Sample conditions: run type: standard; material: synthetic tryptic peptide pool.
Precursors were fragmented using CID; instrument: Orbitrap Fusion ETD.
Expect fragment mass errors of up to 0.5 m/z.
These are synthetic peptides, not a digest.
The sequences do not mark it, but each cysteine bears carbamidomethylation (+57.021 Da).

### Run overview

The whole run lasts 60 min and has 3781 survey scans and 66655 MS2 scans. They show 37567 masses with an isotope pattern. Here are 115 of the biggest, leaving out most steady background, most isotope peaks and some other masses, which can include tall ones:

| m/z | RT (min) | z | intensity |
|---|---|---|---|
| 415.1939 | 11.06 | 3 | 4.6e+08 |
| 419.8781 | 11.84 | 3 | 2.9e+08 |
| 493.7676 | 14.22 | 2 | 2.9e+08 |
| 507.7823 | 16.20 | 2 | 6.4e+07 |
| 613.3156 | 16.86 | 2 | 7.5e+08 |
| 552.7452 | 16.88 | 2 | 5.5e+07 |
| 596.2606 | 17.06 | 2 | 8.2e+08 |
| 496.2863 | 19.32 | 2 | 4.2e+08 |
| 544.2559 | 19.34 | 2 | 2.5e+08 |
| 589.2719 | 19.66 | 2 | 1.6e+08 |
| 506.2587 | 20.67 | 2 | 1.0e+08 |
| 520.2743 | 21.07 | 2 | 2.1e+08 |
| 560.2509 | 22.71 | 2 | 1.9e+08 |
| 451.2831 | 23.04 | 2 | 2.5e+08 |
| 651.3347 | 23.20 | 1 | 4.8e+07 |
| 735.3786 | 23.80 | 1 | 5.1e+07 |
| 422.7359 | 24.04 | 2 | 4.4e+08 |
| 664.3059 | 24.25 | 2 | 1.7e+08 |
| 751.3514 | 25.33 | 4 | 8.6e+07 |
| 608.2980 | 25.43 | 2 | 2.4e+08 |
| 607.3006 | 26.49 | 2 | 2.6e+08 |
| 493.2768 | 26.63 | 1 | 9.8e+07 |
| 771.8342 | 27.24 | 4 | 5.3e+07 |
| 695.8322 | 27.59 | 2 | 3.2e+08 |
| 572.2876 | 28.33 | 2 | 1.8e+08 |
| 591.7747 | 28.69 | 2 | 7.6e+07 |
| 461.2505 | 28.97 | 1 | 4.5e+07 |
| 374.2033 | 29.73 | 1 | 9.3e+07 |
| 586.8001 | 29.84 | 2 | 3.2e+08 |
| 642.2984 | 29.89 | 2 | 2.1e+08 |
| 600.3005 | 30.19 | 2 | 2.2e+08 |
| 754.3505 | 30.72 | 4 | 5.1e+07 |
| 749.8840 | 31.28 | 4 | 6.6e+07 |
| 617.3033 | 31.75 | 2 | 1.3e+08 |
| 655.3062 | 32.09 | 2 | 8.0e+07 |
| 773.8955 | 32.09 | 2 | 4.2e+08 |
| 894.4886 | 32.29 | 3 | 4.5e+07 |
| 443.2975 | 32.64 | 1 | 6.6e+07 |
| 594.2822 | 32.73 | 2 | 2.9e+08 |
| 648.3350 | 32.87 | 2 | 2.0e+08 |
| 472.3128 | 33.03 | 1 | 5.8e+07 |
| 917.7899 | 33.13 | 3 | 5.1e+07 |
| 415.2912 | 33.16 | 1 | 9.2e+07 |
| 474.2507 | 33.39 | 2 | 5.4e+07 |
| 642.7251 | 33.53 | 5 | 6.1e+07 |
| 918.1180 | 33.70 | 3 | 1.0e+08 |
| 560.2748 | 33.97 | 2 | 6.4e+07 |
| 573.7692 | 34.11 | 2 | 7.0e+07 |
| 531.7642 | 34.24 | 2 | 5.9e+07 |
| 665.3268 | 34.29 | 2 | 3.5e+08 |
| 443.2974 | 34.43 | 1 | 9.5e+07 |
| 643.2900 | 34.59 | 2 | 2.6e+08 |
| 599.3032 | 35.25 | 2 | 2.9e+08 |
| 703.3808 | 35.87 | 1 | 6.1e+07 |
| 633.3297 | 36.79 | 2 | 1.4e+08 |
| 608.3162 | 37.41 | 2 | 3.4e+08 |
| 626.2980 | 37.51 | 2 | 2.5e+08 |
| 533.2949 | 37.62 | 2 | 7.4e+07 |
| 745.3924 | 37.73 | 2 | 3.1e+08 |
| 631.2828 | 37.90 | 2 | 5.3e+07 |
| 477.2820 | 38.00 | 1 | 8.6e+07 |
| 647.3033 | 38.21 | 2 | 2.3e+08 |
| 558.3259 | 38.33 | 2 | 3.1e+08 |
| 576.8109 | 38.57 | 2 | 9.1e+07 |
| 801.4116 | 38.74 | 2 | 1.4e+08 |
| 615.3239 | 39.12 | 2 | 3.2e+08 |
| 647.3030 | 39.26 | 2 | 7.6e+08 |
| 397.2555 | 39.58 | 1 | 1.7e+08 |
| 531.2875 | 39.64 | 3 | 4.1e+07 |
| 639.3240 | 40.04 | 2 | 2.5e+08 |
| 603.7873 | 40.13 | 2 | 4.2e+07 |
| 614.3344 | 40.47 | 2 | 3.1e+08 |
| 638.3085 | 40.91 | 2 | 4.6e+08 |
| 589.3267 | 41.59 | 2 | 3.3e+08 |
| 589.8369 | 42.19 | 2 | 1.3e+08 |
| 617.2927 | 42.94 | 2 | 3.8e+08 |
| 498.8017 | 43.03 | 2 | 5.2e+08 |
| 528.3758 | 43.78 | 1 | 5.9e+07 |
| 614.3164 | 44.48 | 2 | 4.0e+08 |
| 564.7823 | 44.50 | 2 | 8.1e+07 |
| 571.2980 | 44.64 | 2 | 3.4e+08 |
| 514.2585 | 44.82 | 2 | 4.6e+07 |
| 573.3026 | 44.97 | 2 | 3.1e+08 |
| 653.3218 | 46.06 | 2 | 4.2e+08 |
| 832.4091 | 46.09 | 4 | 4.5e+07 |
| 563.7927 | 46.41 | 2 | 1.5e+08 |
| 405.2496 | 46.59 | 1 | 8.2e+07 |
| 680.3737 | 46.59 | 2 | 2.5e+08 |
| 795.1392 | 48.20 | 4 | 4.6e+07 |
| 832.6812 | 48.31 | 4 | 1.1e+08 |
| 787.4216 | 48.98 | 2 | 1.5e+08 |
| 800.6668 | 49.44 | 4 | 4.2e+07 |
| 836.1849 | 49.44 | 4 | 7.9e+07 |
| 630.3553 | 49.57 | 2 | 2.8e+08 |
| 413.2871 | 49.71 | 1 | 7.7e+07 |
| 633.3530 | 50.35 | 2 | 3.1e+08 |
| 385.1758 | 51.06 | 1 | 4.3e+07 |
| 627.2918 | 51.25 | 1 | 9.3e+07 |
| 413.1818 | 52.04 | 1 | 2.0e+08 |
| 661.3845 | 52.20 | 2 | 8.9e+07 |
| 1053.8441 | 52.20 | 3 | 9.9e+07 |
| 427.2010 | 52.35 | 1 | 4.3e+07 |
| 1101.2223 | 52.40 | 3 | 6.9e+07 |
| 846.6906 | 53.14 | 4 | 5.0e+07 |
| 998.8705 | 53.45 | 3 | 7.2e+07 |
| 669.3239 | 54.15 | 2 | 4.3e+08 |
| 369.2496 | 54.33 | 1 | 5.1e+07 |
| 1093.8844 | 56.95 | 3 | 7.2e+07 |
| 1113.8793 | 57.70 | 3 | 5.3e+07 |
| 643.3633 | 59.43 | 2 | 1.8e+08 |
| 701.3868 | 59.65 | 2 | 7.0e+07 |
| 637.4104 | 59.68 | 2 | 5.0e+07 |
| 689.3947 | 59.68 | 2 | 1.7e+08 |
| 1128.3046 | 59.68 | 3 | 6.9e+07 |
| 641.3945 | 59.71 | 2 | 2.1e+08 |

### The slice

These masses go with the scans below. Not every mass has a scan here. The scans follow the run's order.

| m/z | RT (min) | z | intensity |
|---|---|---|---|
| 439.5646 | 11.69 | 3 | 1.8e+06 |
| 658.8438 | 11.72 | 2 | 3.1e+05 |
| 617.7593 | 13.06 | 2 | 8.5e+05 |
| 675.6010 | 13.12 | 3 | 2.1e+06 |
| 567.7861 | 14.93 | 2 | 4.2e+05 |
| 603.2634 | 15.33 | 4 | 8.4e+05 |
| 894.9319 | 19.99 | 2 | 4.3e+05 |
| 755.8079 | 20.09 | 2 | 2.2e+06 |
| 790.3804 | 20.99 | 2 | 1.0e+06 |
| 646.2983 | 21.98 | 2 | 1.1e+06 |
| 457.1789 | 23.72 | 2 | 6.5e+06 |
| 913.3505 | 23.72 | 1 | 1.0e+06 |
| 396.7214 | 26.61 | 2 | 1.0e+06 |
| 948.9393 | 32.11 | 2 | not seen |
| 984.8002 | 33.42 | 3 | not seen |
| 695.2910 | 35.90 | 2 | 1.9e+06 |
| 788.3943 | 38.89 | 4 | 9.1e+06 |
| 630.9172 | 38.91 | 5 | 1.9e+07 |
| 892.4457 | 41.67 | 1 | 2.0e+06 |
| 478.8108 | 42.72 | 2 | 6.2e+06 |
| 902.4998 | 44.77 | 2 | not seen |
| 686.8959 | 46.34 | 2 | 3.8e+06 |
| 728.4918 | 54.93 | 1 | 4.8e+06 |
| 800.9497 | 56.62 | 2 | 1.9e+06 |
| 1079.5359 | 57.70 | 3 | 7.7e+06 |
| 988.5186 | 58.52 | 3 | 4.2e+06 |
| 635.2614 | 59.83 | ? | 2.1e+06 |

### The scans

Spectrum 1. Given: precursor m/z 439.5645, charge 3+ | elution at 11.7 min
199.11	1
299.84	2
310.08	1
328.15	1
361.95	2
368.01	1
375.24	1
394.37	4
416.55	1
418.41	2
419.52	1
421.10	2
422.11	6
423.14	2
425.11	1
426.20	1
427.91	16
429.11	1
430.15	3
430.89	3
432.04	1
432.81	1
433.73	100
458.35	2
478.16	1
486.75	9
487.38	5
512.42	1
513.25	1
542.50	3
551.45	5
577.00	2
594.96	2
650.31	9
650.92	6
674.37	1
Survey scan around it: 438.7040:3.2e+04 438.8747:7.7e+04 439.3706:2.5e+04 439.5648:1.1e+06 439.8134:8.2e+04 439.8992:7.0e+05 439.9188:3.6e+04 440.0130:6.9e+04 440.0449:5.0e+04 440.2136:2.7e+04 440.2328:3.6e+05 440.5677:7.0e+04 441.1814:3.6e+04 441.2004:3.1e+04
Assignments: 394.37 (y7 2+); 486.75 (y9 2+ +GK); 551.45 (y10 2+ +E); 542.50 (y10-H2O 2+); 433.73 (precursor-H2O 3+)
Match: QSEGKIGNQVEK [confident]

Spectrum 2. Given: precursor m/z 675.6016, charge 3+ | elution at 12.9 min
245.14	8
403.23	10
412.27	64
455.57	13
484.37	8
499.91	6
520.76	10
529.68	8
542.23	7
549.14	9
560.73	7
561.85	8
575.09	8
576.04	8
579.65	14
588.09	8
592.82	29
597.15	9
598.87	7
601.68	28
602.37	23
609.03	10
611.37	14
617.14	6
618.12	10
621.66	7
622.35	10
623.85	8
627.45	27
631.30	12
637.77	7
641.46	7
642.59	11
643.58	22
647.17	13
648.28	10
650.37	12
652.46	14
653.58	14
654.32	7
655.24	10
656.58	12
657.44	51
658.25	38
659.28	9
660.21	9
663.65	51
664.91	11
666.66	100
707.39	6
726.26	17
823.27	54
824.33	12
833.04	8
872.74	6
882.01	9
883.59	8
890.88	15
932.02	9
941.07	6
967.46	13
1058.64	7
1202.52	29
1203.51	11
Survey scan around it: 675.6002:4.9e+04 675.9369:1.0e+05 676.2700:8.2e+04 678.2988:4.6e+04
Assignments: 245.14 (y2 +PE); 726.26 (y6); 823.27 (y7 +P); 412.27 (y7 2+); 967.46 (y9 +GS); 484.37 (y9 2+); 598.87 (y12 2+ +SAA); 833.04 (y16 2+); 883.59 (y17 2+ +T); 941.07 (y18 2+ +D); 1058.64 (b11); 529.68 (b11 2+); 1202.52 (b13 +GS); 601.68 (b13 2+); 650.37 (b14 2+ +P); 890.88 (b18 2+); 932.02 (y18-H2O 2+); 520.76 (b11-H2O 2+); 592.82 (b13-H2O 2+); 641.46 (b14-H2O 2+); 882.01 (b18-H2O 2+); 824.33 (y7 iso1); 1203.51 (b13 iso1)
Match: GSDTDSEHSAAGSPPCHSPE [probable]

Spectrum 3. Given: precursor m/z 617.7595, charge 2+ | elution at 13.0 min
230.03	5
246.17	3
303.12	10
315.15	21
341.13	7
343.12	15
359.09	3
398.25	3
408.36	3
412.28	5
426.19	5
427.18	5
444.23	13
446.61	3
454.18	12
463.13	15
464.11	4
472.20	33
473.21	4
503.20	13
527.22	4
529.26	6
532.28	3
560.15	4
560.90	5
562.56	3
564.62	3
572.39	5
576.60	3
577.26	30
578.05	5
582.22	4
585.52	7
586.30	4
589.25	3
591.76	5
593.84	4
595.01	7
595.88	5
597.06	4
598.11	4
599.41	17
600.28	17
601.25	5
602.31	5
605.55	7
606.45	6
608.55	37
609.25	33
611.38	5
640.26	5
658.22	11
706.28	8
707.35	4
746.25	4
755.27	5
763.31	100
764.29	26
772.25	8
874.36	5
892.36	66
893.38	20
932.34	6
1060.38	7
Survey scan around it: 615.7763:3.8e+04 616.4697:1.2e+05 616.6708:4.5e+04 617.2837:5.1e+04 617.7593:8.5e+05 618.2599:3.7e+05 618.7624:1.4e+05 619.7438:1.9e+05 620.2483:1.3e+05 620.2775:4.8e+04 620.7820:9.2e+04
Assignments: 246.17 (y2 +AR); 303.12 (y3 +G); 463.13 (y4 +C); 577.26 (y5 +N); 706.28 (y6 +E); 763.31 (y7 +G); 892.36 (y8 +E); 446.61 (y8 2+); 503.20 (y9 2+ +I); 589.25 (y11 2+ +GD); 230.03 (b3 +GGD); 343.12 (b4 +I); 472.20 (b5 +E); 529.26 (b6 +G); 658.22 (b7 +E); 772.25 (b8 +N); 932.34 (b9 +C); 1060.38 (b11 +GA); 746.25 (y7-NH3); 874.36 (y8-H2O); 454.18 (b5-H2O); 640.26 (b7-H2O); 755.27 (b8-NH3); 315.15 (a4); 444.23 (a5); 608.55 (precursor-H2O 2+); 464.11 (y4 iso1); 473.21 (b5 iso1); 707.35 (y6 iso1); 764.29 (y7 iso1); 893.38 (y8 iso1)
Match: GGDIEGENCGAR [confident]

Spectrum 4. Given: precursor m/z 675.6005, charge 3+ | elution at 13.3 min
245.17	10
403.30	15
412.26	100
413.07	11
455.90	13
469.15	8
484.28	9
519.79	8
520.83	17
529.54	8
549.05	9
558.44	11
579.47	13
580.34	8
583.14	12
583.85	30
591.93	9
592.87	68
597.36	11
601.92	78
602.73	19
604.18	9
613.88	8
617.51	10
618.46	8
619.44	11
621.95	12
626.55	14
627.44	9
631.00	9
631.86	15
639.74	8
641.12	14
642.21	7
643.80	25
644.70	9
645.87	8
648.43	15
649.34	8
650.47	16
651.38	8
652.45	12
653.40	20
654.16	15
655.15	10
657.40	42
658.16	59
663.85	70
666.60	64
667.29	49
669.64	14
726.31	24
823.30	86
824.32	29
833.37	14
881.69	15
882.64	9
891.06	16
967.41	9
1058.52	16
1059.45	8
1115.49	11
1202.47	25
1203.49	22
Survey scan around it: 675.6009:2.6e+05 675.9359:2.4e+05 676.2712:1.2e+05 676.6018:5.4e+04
Same precursor as scan 2 and at about the same time. Recurring here: that scan's b14 2+, b18 2+, y2, y6, y7, y7 2+, y9 and y9 2+.
Assignments: 245.17 (y2 +PE); 469.15 (y4 +HS); 726.31 (y6 +PC); 823.30 (y7 +P); 412.26 (y7 2+); 455.90 (y8 2+ +S); 967.41 (y9 +G); 484.28 (y9 2+); 519.79 (y10 2+ +A); 667.29 (y13 2+ +HSA); 1058.52 (b11); 1115.49 (b12 +G); 558.44 (b12 2+); 1202.47 (b13 +S); 601.92 (b13 2+); 650.47 (b14 2+ +P); 891.06 (b18 2+); 520.83 (b11-H2O 2+); 592.87 (b13-H2O 2+); 669.64 (precursor-H2O 3+); 824.32 (y7 iso1); 1059.45 (b11 iso1); 1203.49 (b13 iso1)
Match: GSDTDSEHSAAGSPPCHSPE [probable]

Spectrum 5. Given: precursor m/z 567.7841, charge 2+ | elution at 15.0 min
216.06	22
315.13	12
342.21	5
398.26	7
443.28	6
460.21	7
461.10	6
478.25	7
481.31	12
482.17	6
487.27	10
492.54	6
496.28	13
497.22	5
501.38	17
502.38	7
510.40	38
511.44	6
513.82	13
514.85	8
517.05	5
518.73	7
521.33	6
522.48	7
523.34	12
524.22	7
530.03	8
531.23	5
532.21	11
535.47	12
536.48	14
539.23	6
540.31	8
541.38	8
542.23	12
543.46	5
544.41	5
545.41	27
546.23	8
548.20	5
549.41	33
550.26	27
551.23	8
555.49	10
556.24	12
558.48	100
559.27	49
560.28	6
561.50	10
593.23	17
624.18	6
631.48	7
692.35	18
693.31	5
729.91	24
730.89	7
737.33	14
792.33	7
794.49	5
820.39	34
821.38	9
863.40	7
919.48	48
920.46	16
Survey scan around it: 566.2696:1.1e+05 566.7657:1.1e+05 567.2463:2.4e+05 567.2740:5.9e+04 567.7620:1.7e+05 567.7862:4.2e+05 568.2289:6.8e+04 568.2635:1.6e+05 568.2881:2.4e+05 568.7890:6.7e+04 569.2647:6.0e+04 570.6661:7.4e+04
Assignments: 478.25 (y4); 593.23 (y5 +D); 692.35 (y6 +V); 820.39 (y7 +Q); 919.48 (y8 +V); 216.06 (b2 +SQ); 315.13 (b3 +V); 443.28 (b4 +Q); 542.23 (b5 +V); 558.48 (precursor-H2O 2+); 693.31 (y6 iso1); 821.38 (y7 iso1); 920.46 (y8 iso1)
Match: SQVQVDTTEK [confident]

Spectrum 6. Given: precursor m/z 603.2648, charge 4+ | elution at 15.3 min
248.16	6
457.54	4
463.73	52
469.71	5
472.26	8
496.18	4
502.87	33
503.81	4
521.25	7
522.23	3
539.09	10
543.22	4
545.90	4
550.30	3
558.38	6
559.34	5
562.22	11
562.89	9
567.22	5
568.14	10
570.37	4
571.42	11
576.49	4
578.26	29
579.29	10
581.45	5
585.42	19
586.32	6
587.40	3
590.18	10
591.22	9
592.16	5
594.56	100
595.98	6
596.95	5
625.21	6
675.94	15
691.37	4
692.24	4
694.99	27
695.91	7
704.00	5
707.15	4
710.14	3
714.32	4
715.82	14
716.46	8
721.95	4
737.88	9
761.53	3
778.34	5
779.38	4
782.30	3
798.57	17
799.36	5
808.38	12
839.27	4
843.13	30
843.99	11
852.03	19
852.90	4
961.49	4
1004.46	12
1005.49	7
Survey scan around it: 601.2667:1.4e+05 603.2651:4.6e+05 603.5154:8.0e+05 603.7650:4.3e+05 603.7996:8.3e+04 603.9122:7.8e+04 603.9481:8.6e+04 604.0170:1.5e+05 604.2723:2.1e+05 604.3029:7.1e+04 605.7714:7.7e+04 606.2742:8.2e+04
Assignments: 248.16 (y2 +TK); 521.25 (y5 +GTD); 578.26 (y6 +G); 691.37 (y7 +L); 778.34 (y8 +S); 1004.46 (y10 +PE); 502.87 (y10 2+); 843.13 (y17 2+); 562.89 (y17 3+); 675.94 (y20 3+ +SDH); 737.88 (y22 3+ +AD); 704.00 (b14 2+); 694.99 (b14-H2O 2+); 579.29 (y6 iso1); 1005.49 (y10 iso1)
Match: QAADSDHPSSAHSDPESLGGTDTK [confident]

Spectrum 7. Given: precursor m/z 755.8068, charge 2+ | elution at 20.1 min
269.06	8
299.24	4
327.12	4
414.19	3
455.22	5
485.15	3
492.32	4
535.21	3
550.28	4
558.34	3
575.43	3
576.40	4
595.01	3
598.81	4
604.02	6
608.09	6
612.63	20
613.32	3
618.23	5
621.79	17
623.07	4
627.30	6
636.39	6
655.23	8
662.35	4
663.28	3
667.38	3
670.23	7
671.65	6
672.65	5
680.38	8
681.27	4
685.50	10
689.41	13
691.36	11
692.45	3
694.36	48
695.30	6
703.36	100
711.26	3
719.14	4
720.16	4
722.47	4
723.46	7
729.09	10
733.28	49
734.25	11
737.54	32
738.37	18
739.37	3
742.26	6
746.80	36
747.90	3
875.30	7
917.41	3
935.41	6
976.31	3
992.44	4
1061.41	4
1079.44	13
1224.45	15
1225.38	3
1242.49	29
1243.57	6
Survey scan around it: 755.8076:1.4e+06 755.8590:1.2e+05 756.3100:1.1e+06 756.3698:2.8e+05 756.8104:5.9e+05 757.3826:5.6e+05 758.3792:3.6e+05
Assignments: 269.06 (y2 +YS); 663.28 (y6); 875.30 (y8 +DP); 976.31 (y9 +T); 691.36 (y13 2+); 535.21 (b5); 636.39 (b6 +T); 935.41 (b9 +DPS); 992.44 (b10 +G); 1079.44 (b11 +S); 1242.49 (b12 +Y); 621.79 (b12 2+); 703.36 (b13 2+ +Y); 414.19 (y3-H2O); 742.26 (y7-H2O); 618.23 (b6-H2O); 733.28 (b7-H2O); 917.41 (b9-H2O); 1061.41 (b11-H2O); 1224.45 (b12-H2O); 694.36 (b13-H2O 2+); 746.80 (precursor-H2O 2+); 1243.57 (b12 iso1)
Match: EHGPNTDPSGSYYS [confident]

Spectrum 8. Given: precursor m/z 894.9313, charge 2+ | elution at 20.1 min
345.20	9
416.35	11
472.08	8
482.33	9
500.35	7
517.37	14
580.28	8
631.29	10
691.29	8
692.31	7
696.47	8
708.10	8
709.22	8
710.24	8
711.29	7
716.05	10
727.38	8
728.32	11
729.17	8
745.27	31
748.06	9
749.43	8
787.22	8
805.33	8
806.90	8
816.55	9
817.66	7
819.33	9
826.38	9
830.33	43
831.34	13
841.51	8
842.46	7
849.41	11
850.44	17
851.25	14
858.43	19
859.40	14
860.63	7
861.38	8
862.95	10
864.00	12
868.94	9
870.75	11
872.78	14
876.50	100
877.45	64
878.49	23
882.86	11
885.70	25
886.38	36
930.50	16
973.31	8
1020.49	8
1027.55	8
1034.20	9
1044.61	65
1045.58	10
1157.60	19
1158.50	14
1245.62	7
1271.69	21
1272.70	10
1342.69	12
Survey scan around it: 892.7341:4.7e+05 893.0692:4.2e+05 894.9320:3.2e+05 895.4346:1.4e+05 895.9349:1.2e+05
Assignments: 345.20 (y3 +LGR); 416.35 (y4 +A); 517.37 (y5 +T); 631.29 (y6 +N); 816.55 (y8 +AN); 930.50 (y9 +N); 1044.61 (y10 +N); 1157.60 (y11 +I); 1271.69 (y12 +N); 1342.69 (y13 +A); 973.31 (b10); 728.32 (b8-NH3); 745.27 (b8 or y7); 886.38 (precursor-H2O 2+); 1045.58 (y10 iso1); 1272.70 (y12 iso1)
Match: STGSNANINNANNTALGR [confident]

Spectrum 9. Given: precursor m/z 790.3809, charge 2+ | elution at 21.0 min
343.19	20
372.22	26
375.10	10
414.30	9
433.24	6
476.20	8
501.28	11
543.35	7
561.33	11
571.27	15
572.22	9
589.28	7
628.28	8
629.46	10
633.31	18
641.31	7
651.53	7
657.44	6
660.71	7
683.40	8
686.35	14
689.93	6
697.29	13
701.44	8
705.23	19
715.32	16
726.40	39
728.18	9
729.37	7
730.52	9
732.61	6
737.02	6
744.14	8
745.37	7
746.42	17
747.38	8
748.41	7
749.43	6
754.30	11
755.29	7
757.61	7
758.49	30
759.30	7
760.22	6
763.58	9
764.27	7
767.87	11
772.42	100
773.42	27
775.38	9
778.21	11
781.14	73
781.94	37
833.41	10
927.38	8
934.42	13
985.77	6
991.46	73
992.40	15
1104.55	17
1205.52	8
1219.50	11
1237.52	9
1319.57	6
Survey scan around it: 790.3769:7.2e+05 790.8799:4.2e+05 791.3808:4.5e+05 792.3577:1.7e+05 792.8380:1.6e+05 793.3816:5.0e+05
Assignments: 343.19 (y3 +PAR); 414.30 (y4 +A); 501.28 (y5 +S); 629.46 (y6 +Q); 686.35 (y7 +G); 833.41 (y8 +M(+15.99)); 934.42 (y9 +T); 991.46 (y10 +G); 1104.55 (y11 +L); 1205.52 (y12 +T); 1319.57 (y13 +N); 375.10 (b3 +PYN); 476.20 (b4 +T); 589.28 (b5 +L); 747.38 (b7 +GT); 1237.52 (b12); 571.27 (b5-H2O); 628.28 (b6-H2O); 1219.50 (b12-H2O); 561.33 (a5); 781.14 (precursor-H2O 2+); 992.40 (y10 iso1)
Match: PYNTLGTM(+15.99)GQSAPAR [confident]

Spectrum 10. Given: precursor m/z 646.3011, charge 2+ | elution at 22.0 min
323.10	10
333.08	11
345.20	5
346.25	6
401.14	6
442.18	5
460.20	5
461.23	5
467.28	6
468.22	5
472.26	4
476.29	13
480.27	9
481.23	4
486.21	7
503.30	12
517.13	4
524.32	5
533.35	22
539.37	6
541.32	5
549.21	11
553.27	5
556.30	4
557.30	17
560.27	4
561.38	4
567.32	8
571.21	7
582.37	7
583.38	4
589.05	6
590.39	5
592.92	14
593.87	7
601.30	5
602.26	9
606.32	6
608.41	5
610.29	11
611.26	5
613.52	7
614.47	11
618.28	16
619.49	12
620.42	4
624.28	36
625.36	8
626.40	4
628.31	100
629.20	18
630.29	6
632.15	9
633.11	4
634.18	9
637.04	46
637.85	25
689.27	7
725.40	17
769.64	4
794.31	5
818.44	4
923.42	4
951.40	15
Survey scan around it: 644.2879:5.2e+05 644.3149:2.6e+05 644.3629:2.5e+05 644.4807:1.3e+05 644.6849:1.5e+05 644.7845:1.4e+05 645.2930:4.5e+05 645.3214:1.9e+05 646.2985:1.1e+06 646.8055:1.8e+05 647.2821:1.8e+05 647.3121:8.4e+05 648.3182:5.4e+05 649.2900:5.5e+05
Assignments: 333.08 (y3 +GTR); 480.27 (y4 +F); 624.28 (y6 +GS); 951.40 (y9 +PET); 476.29 (y9 2+); 533.35 (y10 2+ +N); 606.32 (y6-H2O); 323.10 (b3-H2O); 794.31 (b8-H2O); 549.21 (b5-H2O or y5-H2O); 725.40 (y7 or b7); 637.04 (precursor-H2O 2+); 625.36 (y6 iso1)
Match: EPNPETGSFGTR [confident]

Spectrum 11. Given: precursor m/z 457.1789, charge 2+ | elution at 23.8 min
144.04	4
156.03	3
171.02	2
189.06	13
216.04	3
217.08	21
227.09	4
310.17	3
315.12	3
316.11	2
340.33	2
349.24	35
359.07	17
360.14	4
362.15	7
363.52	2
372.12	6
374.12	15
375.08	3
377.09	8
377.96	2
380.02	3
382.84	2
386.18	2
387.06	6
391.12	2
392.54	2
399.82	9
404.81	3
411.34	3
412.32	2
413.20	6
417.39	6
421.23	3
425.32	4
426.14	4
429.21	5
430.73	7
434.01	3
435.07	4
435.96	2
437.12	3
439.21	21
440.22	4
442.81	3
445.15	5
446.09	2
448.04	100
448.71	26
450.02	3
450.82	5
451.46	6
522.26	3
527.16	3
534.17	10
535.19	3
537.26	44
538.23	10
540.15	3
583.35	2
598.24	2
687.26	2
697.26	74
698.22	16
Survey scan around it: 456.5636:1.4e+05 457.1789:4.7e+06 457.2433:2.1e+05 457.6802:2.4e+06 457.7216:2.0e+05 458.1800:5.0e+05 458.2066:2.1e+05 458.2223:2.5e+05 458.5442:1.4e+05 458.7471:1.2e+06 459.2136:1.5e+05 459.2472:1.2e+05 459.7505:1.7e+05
Assignments: 156.03 (y1 +H); 227.09 (y2 +A); 374.12 (y3 +F); 537.26 (y4 +Y); 697.26 (y5 +C); 399.82 (y6 2+ +T); 217.08 (b2 +DT); 377.09 (b3 +C); 540.15 (b4 +Y); 687.26 (b5 +F); 359.07 (b3-H2O); 189.06 (a2); 349.24 (y5 2+ or a3); 448.04 (precursor-H2O 2+); 360.14 (b3-H2O iso1); 375.08 (y3 iso1); 377.96 (b3 iso1); 538.23 (y4 iso1); 698.22 (y5 iso1)
Match: DTCYFAH [confident]

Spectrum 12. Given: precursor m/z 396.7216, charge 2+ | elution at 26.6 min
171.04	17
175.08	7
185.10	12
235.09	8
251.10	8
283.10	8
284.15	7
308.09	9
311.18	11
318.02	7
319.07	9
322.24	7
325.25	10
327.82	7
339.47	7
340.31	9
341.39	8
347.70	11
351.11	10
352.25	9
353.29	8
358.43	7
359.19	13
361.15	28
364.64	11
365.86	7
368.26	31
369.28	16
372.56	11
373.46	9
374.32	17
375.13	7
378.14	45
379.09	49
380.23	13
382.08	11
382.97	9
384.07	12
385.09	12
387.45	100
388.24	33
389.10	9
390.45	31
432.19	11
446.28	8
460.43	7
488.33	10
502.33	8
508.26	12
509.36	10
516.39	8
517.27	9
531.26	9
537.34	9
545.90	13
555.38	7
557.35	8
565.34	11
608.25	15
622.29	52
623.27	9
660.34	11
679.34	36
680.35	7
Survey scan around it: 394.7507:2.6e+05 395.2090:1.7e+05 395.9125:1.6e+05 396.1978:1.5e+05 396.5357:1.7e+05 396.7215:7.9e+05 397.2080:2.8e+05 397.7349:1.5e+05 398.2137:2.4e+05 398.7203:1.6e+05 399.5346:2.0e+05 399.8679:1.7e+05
Assignments: 175.08 (y1 +R); 361.15 (y3 +SV); 508.26 (y4 +F); 565.34 (y5 +G); 283.10 (y5 2+); 622.29 (y6 +G); 679.34 (y7 +G); 340.31 (y7 2+); 171.04 (b2 +LG); 432.19 (b5 +GGF); 387.45 (precursor-H2O 2+); 623.27 (y6 iso1); 680.35 (y7 iso1)
Match: LGGGFSVR [confident]

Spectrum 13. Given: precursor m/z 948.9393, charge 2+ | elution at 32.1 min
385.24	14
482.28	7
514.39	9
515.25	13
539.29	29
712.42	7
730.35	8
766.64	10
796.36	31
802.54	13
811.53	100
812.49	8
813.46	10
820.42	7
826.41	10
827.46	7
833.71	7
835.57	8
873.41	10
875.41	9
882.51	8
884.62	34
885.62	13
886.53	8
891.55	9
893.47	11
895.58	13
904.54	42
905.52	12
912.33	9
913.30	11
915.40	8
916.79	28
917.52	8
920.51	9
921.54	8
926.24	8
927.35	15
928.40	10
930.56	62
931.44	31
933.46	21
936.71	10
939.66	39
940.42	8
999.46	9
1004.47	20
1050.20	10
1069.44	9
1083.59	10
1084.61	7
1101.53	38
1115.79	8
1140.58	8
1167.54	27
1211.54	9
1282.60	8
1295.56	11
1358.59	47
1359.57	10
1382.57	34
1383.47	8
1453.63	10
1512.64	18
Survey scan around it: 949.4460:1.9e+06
Assignments: 385.24 (y4); 539.29 (y6 +PG); 796.36 (y8 +PC); 933.46 (y9 +H); 1004.47 (y10 +A); 1167.54 (y11 +Y); 1295.56 (y12 +Q); 1382.57 (y13 +S); 1453.63 (y14 +A); 811.53 (y16 2+ +PA); 515.25 (b6); 730.35 (b8 +SQ); 893.47 (b9 +Y); 1101.53 (b11 +AH); 1358.59 (b13 +PC); 1512.64 (b15 +PG); 915.40 (y9-H2O); 802.54 (y16-H2O 2+); 712.42 (b8-H2O); 875.41 (b9-H2O); 1083.59 (b11-H2O); 904.54 (b18 2+ or y18-H2O 2+); 939.66 (precursor-H2O 2+); 1359.57 (b13 iso1); 1383.47 (y13 iso1)
Match: AGFPAASQYAHPCPGPPTA [confident]

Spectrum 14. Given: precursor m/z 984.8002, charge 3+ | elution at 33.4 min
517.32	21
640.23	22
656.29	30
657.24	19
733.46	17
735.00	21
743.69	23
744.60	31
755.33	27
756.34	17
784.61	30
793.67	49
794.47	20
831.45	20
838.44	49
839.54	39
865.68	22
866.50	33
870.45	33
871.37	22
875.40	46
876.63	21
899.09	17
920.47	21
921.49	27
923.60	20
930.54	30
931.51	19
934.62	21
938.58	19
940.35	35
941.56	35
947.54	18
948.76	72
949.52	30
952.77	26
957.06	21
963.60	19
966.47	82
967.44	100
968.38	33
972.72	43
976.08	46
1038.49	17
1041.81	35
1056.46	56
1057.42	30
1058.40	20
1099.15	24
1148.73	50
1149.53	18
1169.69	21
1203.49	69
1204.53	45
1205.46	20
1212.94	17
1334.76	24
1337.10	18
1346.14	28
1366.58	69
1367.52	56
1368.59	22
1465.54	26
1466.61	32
Assignments: 755.33 (y6); 870.45 (y7 +D); 1056.46 (y9 +AD); 1203.49 (y10 +F); 1366.58 (y11 +Y); 1465.54 (y12 +V); 733.46 (y12 2+); 1148.73 (y21 2+); 1334.76 (y24 2+ +EKD); 744.60 (b16 2+); 1346.14 (b26 2+); 1038.49 (y9-H2O); 930.54 (b10-H2O); 1337.10 (b26-H2O 2+); 920.47 (a10); 640.23 (y5 or b7-NH3); 866.50 (b18-H2O 2+ or y15-H2O 2+); 875.40 (y15 2+ or b18 2+); 871.37 (y7 iso1); 1057.42 (y9 iso1); 1204.53 (y10 iso1); 1367.52 (y11 iso1)
Match: AVGGEKDPPPPGTQGVVYFADDDNTYSR [probable]

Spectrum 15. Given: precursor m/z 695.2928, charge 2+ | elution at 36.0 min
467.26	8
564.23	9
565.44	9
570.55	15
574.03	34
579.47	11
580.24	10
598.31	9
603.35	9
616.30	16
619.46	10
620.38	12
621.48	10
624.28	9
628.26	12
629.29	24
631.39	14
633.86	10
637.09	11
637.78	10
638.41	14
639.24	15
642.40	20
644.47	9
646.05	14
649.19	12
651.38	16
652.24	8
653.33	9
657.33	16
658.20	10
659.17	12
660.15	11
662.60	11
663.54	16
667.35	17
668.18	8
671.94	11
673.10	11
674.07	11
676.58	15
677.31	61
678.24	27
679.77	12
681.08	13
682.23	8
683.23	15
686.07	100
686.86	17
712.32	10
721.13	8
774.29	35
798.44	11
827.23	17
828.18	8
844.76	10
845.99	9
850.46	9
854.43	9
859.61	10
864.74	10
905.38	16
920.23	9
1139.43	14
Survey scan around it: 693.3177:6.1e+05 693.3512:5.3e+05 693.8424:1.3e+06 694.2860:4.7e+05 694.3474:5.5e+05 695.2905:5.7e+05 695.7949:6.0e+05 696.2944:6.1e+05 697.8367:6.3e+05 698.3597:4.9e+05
Assignments: 677.31 (y6); 774.29 (y7 +P); 905.38 (y8 +M); 1139.43 (y10 +SF); 616.30 (b5); 467.26 (b4-H2O); 598.31 (b5-H2O); 686.07 (precursor-H2O 2+); 678.24 (y6 iso1)
Match: SYSFMPHYPSSS [confident]

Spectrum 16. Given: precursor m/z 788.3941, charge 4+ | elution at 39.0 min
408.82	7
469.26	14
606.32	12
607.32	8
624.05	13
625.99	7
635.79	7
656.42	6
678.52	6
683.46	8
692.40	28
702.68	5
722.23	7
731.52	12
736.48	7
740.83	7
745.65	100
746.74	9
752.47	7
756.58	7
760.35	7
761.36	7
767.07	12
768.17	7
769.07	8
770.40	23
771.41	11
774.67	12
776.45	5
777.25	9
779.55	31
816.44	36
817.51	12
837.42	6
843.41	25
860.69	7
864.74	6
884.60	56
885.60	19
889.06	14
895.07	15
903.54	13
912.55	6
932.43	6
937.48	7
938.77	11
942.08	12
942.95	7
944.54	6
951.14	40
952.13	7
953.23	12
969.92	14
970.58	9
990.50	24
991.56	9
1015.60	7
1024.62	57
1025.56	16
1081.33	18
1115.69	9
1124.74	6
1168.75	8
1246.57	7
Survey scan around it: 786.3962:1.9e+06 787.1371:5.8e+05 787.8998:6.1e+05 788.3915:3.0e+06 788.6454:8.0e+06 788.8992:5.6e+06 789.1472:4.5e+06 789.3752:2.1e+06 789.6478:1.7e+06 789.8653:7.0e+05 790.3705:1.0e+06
Assignments: 469.26 (y4); 606.32 (y5 +H); 816.44 (y7 +PL); 408.82 (y7 2+); 903.54 (y8 +S); 990.50 (y9 +S); 625.99 (y11 2+ +FL); 884.60 (y16 2+); 953.23 (y17 2+ +H); 1246.57 (b13); 692.40 (b14 2+ +H); 740.83 (b15 2+ +P); 951.14 (b19 2+); 1024.62 (b20 2+ +F); 1081.33 (b21 2+ +L); 1124.74 (b22 2+ +S); 895.07 (b26 3+); 969.92 (b28 3+ +PQ); 1115.69 (b22-H2O 2+); 624.05 (b13 2+ or b6); 942.08 (b19-H2O 2+ or y26 3+); 817.51 (y7 iso1); 991.56 (y9 iso1)
Match: GDGPCHPAAGVNIHPVASYFLSSPLHPQPK [confident]

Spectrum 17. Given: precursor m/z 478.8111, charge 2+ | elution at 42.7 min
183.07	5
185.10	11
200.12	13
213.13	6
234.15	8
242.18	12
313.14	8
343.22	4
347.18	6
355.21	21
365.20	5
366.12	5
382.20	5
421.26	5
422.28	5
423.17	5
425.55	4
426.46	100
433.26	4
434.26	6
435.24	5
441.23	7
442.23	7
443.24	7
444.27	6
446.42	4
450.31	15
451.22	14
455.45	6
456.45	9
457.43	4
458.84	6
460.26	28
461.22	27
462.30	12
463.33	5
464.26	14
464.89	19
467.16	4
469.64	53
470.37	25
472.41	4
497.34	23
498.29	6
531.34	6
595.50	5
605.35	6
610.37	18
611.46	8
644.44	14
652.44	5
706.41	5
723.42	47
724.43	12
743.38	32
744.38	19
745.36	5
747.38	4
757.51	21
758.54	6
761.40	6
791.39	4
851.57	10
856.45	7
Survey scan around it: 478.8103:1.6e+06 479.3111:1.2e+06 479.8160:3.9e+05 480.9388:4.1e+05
Assignments: 234.15 (y2 +KS); 347.18 (y3 +L); 460.26 (y4 +L); 531.34 (y5 +A); 644.44 (y6 +L); 757.51 (y7 +I); 200.12 (b2 +AQ); 313.14 (b3 +I); 497.34 (b5 +LA); 610.37 (b6 +L); 723.42 (b7 +L); 851.57 (b8 +K); 183.07 (b2-NH3); 706.41 (b7-NH3); 426.46 (b8 2+ or b4); 469.64 (precursor-H2O 2+); 498.29 (b5 iso1); 611.46 (b6 iso1); 724.43 (b7 iso1); 758.54 (y7 iso1)
Match: AQILALLKS [confident]

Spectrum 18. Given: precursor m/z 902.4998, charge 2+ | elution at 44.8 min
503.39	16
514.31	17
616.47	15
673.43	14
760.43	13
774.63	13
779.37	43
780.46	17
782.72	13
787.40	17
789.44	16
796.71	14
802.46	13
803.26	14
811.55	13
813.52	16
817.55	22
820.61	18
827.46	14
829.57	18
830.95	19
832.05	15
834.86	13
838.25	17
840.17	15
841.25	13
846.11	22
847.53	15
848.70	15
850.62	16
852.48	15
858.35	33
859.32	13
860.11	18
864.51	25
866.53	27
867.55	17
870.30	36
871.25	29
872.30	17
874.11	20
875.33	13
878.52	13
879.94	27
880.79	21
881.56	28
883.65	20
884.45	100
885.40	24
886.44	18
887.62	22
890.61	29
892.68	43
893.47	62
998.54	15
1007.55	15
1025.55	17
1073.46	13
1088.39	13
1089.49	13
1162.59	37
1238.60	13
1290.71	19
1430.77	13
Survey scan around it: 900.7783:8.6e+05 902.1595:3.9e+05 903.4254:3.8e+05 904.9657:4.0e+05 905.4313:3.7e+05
Assignments: 503.39 (y4); 616.47 (y5 +L); 779.37 (y6 +Y); 892.68 (y7 +I); 1162.59 (y10 +GNV); 1290.71 (y11 +Q); 514.31 (b5); 813.52 (b8 +QGN); 1025.55 (b10 +VI); 1430.77 (b13 +YLE); 1007.55 (b10-H2O); 893.47 (precursor-H2O 2+); 780.46 (y6 iso1)
Match: ASLELQGNVIYLEVQK [probable]

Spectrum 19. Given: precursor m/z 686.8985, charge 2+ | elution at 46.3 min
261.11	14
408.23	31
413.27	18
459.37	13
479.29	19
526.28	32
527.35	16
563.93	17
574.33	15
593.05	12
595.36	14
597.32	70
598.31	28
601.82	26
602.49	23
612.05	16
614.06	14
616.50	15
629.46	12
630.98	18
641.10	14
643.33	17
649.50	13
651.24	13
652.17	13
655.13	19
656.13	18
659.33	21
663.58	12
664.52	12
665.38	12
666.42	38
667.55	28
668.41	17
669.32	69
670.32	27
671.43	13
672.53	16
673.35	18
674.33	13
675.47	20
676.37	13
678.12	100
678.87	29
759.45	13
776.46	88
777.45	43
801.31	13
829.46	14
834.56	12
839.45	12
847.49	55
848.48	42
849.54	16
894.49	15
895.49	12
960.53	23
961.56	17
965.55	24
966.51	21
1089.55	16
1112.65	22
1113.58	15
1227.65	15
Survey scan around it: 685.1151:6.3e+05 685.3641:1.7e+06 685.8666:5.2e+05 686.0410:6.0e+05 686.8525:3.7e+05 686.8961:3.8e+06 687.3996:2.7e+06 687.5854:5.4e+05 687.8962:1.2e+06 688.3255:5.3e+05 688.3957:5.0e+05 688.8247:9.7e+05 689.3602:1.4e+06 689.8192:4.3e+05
Assignments: 261.11 (y2 +NK); 408.23 (y3 +F); 479.29 (y4 +A); 776.46 (y7 +SPL); 847.49 (y8 +A); 960.53 (y9 +L); 1089.55 (y10 +E); 601.82 (y11 2+ +L); 413.27 (b4); 526.28 (b5 +L); 597.32 (b6 +A); 894.49 (b9 +SPL); 965.55 (b10 +A); 1112.65 (b11 +F); 574.33 (y5-H2O); 759.45 (y7-NH3); 829.46 (y8-H2O); 666.42 (b7-H2O); 678.12 (precursor-H2O 2+); 598.31 (b6 iso1); 777.45 (y7 iso1); 961.56 (y9 iso1); 1113.58 (b11 iso1)
Match: AVLELASPLAFNK [confident]

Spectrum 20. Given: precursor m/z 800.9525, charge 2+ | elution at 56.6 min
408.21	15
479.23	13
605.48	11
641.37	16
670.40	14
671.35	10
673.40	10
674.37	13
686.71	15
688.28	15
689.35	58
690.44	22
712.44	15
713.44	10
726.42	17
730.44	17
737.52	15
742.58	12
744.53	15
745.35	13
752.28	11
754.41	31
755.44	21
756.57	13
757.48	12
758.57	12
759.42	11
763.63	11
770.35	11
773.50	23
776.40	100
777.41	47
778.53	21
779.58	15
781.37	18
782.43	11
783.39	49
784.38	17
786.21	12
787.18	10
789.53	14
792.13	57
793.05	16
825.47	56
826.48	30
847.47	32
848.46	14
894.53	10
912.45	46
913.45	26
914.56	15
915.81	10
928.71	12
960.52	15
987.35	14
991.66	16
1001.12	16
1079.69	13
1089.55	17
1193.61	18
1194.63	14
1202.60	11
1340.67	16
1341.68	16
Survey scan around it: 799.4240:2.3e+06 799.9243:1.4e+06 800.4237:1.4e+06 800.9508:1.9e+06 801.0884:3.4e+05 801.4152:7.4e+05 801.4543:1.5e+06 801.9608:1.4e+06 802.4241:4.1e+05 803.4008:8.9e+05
Against scan 19, this peptide measures about 228.11 Da heavier. Recurring here: that scan's y3, y4, y7, y8, y9 and y10. Moved by the same mass: that scan's b4 to 641.37 (b6 here), b5 to 754.41 (b7 here), b6 to 825.47 (b8 here), b10 to 1193.61 (b12 here), b11 to 1340.67 (b13 here).
Assignments: 408.21 (y3 +FNK); 479.23 (y4 +A); 689.35 (y6 +PL); 776.40 (y7 +S); 847.47 (y8 +A); 960.52 (y9 +L); 1089.55 (y10 +E); 1202.60 (y11 +L); 641.37 (b6); 754.41 (b7 +L); 825.47 (b8 +A); 912.45 (b9 +S); 1193.61 (b12 +PLA); 1340.67 (b13 +F); 894.53 (b9-H2O); 726.42 (a7); 792.13 (precursor-H2O 2+); 690.44 (y6 iso1); 777.41 (y7 iso1); 826.48 (b8 iso1); 848.46 (y8 iso1); 913.45 (b9 iso1); 1194.63 (b12 iso1); 1341.68 (b13 iso1)
Match: DLAVLELASPLAFNK [confident]

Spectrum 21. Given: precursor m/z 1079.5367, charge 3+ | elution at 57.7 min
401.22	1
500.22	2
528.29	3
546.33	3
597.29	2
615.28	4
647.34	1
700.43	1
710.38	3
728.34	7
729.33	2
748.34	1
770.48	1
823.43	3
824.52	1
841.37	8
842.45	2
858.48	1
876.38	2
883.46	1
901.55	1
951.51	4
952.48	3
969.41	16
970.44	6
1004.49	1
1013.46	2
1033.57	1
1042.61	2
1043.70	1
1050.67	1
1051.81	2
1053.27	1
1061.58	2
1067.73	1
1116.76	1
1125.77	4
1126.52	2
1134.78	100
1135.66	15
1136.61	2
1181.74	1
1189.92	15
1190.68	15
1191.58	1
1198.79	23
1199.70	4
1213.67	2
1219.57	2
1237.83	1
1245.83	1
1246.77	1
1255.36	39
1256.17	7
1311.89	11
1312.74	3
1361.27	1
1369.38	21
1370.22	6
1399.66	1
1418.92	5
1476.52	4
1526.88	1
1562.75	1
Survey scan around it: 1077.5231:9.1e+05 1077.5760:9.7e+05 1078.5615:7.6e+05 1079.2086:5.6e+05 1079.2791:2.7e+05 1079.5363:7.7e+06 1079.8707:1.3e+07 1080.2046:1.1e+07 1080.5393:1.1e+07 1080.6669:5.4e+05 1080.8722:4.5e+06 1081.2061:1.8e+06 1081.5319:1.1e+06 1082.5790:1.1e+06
Assignments: 546.33 (y5); 1013.46 (y9); 1134.78 (y19 2+); 1198.79 (y20 2+ +Q); 1255.36 (y21 2+ +L); 1311.89 (y22 2+ +I); 1369.38 (y23 2+ +D); 1418.92 (y24 2+ +V); 1476.52 (y25 2+ +D); 500.22 (b5); 615.28 (b6 +D); 728.34 (b7 +I); 841.37 (b8 +L); 969.41 (b9 +Q); 528.29 (y5-H2O); 710.38 (b7-H2O); 823.43 (b8-H2O); 951.51 (b9-H2O); 1189.92 (y20-H2O 2+ or y20-NH3 2+); 729.33 (b7 iso1); 824.52 (b8-H2O iso1); 842.45 (b8 iso1); 970.44 (b9 iso1)
Match: SPTDVDILQPSFNFLYWSLHQTTPSSQK [confident]

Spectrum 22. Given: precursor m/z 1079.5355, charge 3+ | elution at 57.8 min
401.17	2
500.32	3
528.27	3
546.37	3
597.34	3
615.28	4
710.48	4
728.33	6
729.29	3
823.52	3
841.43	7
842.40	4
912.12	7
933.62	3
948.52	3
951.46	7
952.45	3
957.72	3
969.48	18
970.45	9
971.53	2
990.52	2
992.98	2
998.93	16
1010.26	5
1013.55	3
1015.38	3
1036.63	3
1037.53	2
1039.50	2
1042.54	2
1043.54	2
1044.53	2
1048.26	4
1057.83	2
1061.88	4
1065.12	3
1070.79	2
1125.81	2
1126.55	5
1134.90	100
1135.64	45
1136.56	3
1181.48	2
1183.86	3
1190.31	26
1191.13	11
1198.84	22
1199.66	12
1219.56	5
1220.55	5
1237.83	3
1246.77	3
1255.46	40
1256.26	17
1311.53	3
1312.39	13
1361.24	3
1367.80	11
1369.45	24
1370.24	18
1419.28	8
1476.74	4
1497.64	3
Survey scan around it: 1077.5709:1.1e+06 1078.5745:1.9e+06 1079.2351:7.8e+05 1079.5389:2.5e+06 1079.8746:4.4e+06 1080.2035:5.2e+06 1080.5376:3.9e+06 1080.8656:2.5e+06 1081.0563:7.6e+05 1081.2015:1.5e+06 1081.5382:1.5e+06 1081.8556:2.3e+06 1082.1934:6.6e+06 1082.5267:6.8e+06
The same precursor as scan 21 and at about the same time. Recurring here: that scan's b8, b9, y5, y9, y19 2+, y20 2+, y21 2+ and y23 2+.
Assignments: 546.37 (y5); 1013.55 (y9); 1126.55 (y10 +L); 912.12 (y15 2+); 1042.54 (y17 2+ +FN); 1134.90 (y19 2+ +PS); 1198.84 (y20 2+ +Q); 1255.46 (y21 2+ +L); 1369.45 (y23 2+ +DI); 401.17 (b4); 500.32 (b5 +V); 615.28 (b6 +D); 728.33 (b7 +I); 841.43 (b8 +L); 969.48 (b9 +Q); 528.27 (y5-H2O); 597.34 (b6-H2O); 951.46 (b9-H2O); 1135.64 (b11-H2O); 842.40 (b8 iso1); 970.45 (b9 iso1)
Match: SPTDVDILQPSFNFLYWSLHQTTPSSQK [probable]

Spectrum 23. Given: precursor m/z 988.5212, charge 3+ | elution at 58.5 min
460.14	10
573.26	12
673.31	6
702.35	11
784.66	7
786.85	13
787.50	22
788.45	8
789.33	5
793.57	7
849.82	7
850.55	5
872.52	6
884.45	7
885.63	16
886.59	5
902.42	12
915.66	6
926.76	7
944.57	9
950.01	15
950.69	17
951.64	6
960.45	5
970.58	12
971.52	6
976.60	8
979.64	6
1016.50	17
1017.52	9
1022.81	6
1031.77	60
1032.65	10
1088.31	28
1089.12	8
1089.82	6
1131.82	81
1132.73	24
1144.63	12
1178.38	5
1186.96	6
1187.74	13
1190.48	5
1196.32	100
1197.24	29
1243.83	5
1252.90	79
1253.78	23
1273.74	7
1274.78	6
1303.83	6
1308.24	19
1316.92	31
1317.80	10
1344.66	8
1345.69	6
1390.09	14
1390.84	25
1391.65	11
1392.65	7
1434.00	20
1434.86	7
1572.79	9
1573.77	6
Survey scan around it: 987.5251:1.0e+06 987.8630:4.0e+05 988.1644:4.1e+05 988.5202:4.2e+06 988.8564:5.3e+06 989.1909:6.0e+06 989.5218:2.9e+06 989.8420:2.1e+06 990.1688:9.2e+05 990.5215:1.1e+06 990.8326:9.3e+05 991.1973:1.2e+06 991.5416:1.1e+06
Assignments: 787.50 (y7); 1016.50 (y9 +ND); 1144.63 (y10 +K); 1344.66 (y12 +SL); 793.57 (y14 2+ +QL); 849.82 (y15 2+ +I); 885.63 (y16 2+ +A); 950.01 (y17 2+ +E); 1088.31 (y19 2+ +LY); 1131.82 (y20 2+ +S); 1196.32 (y21 2+ +E); 1252.90 (y22 2+ +L); 1316.92 (y23 2+ +Q); 1390.09 (y24 2+ +F); 1434.00 (y25 2+ +S); 460.14 (b4); 573.26 (b5 +L); 702.35 (b6 +E); 1243.83 (y22-H2O 2+); 902.42 (y8 or b8); 1031.77 (y18 2+ or b18 2+); 788.45 (y7 iso1); 1017.52 (y9 iso1); 1345.69 (y12 iso1)
Match: PSFQLESLYEAIQLSLKNDQNSGLIR [confident]

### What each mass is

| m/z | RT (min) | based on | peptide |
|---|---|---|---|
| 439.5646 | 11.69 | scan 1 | QSEGKIGNQVEK |
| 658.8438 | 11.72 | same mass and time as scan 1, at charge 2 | QSEGKIGNQVEK |
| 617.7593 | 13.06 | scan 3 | GGDIEGENCGAR |
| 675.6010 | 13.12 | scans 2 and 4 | GSDTDSEHSAAGSPPCHSPE |
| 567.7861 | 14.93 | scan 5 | SQVQVDTTEK |
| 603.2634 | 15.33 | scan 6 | QAADSDHPSSAHSDPESLGGTDTK |
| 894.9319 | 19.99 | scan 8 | STGSNANINNANNTALGR |
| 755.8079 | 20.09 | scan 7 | EHGPNTDPSGSYYS |
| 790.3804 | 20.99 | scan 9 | PYNTLGTM(+15.99)GQSAPAR |
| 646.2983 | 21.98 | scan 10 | EPNPETGSFGTR |
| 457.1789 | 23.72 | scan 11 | DTCYFAH |
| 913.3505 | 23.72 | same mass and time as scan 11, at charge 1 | DTCYFAH |
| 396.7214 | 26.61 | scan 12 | LGGGFSVR |
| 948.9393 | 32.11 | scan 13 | AGFPAASQYAHPCPGPPTA |
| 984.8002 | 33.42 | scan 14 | AVGGEKDPPPPGTQGVVYFADDDNTYSR |
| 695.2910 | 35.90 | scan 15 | SYSFMPHYPSSS |
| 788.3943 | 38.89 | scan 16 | GDGPCHPAAGVNIHPVASYFLSSPLHPQPK |
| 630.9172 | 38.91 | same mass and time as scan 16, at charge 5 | GDGPCHPAAGVNIHPVASYFLSSPLHPQPK |
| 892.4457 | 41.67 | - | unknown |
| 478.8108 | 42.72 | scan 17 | AQILALLKS |
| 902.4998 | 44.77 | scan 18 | ASLELQGNVIYLEVQK |
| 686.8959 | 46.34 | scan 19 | AVLELASPLAFNK |
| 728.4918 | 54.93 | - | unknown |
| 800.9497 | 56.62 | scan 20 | DLAVLELASPLAFNK |
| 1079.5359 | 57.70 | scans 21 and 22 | SPTDVDILQPSFNFLYWSLHQTTPSSQK |
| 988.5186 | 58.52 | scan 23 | PSFQLESLYEAIQLSLKNDQNSGLIR |
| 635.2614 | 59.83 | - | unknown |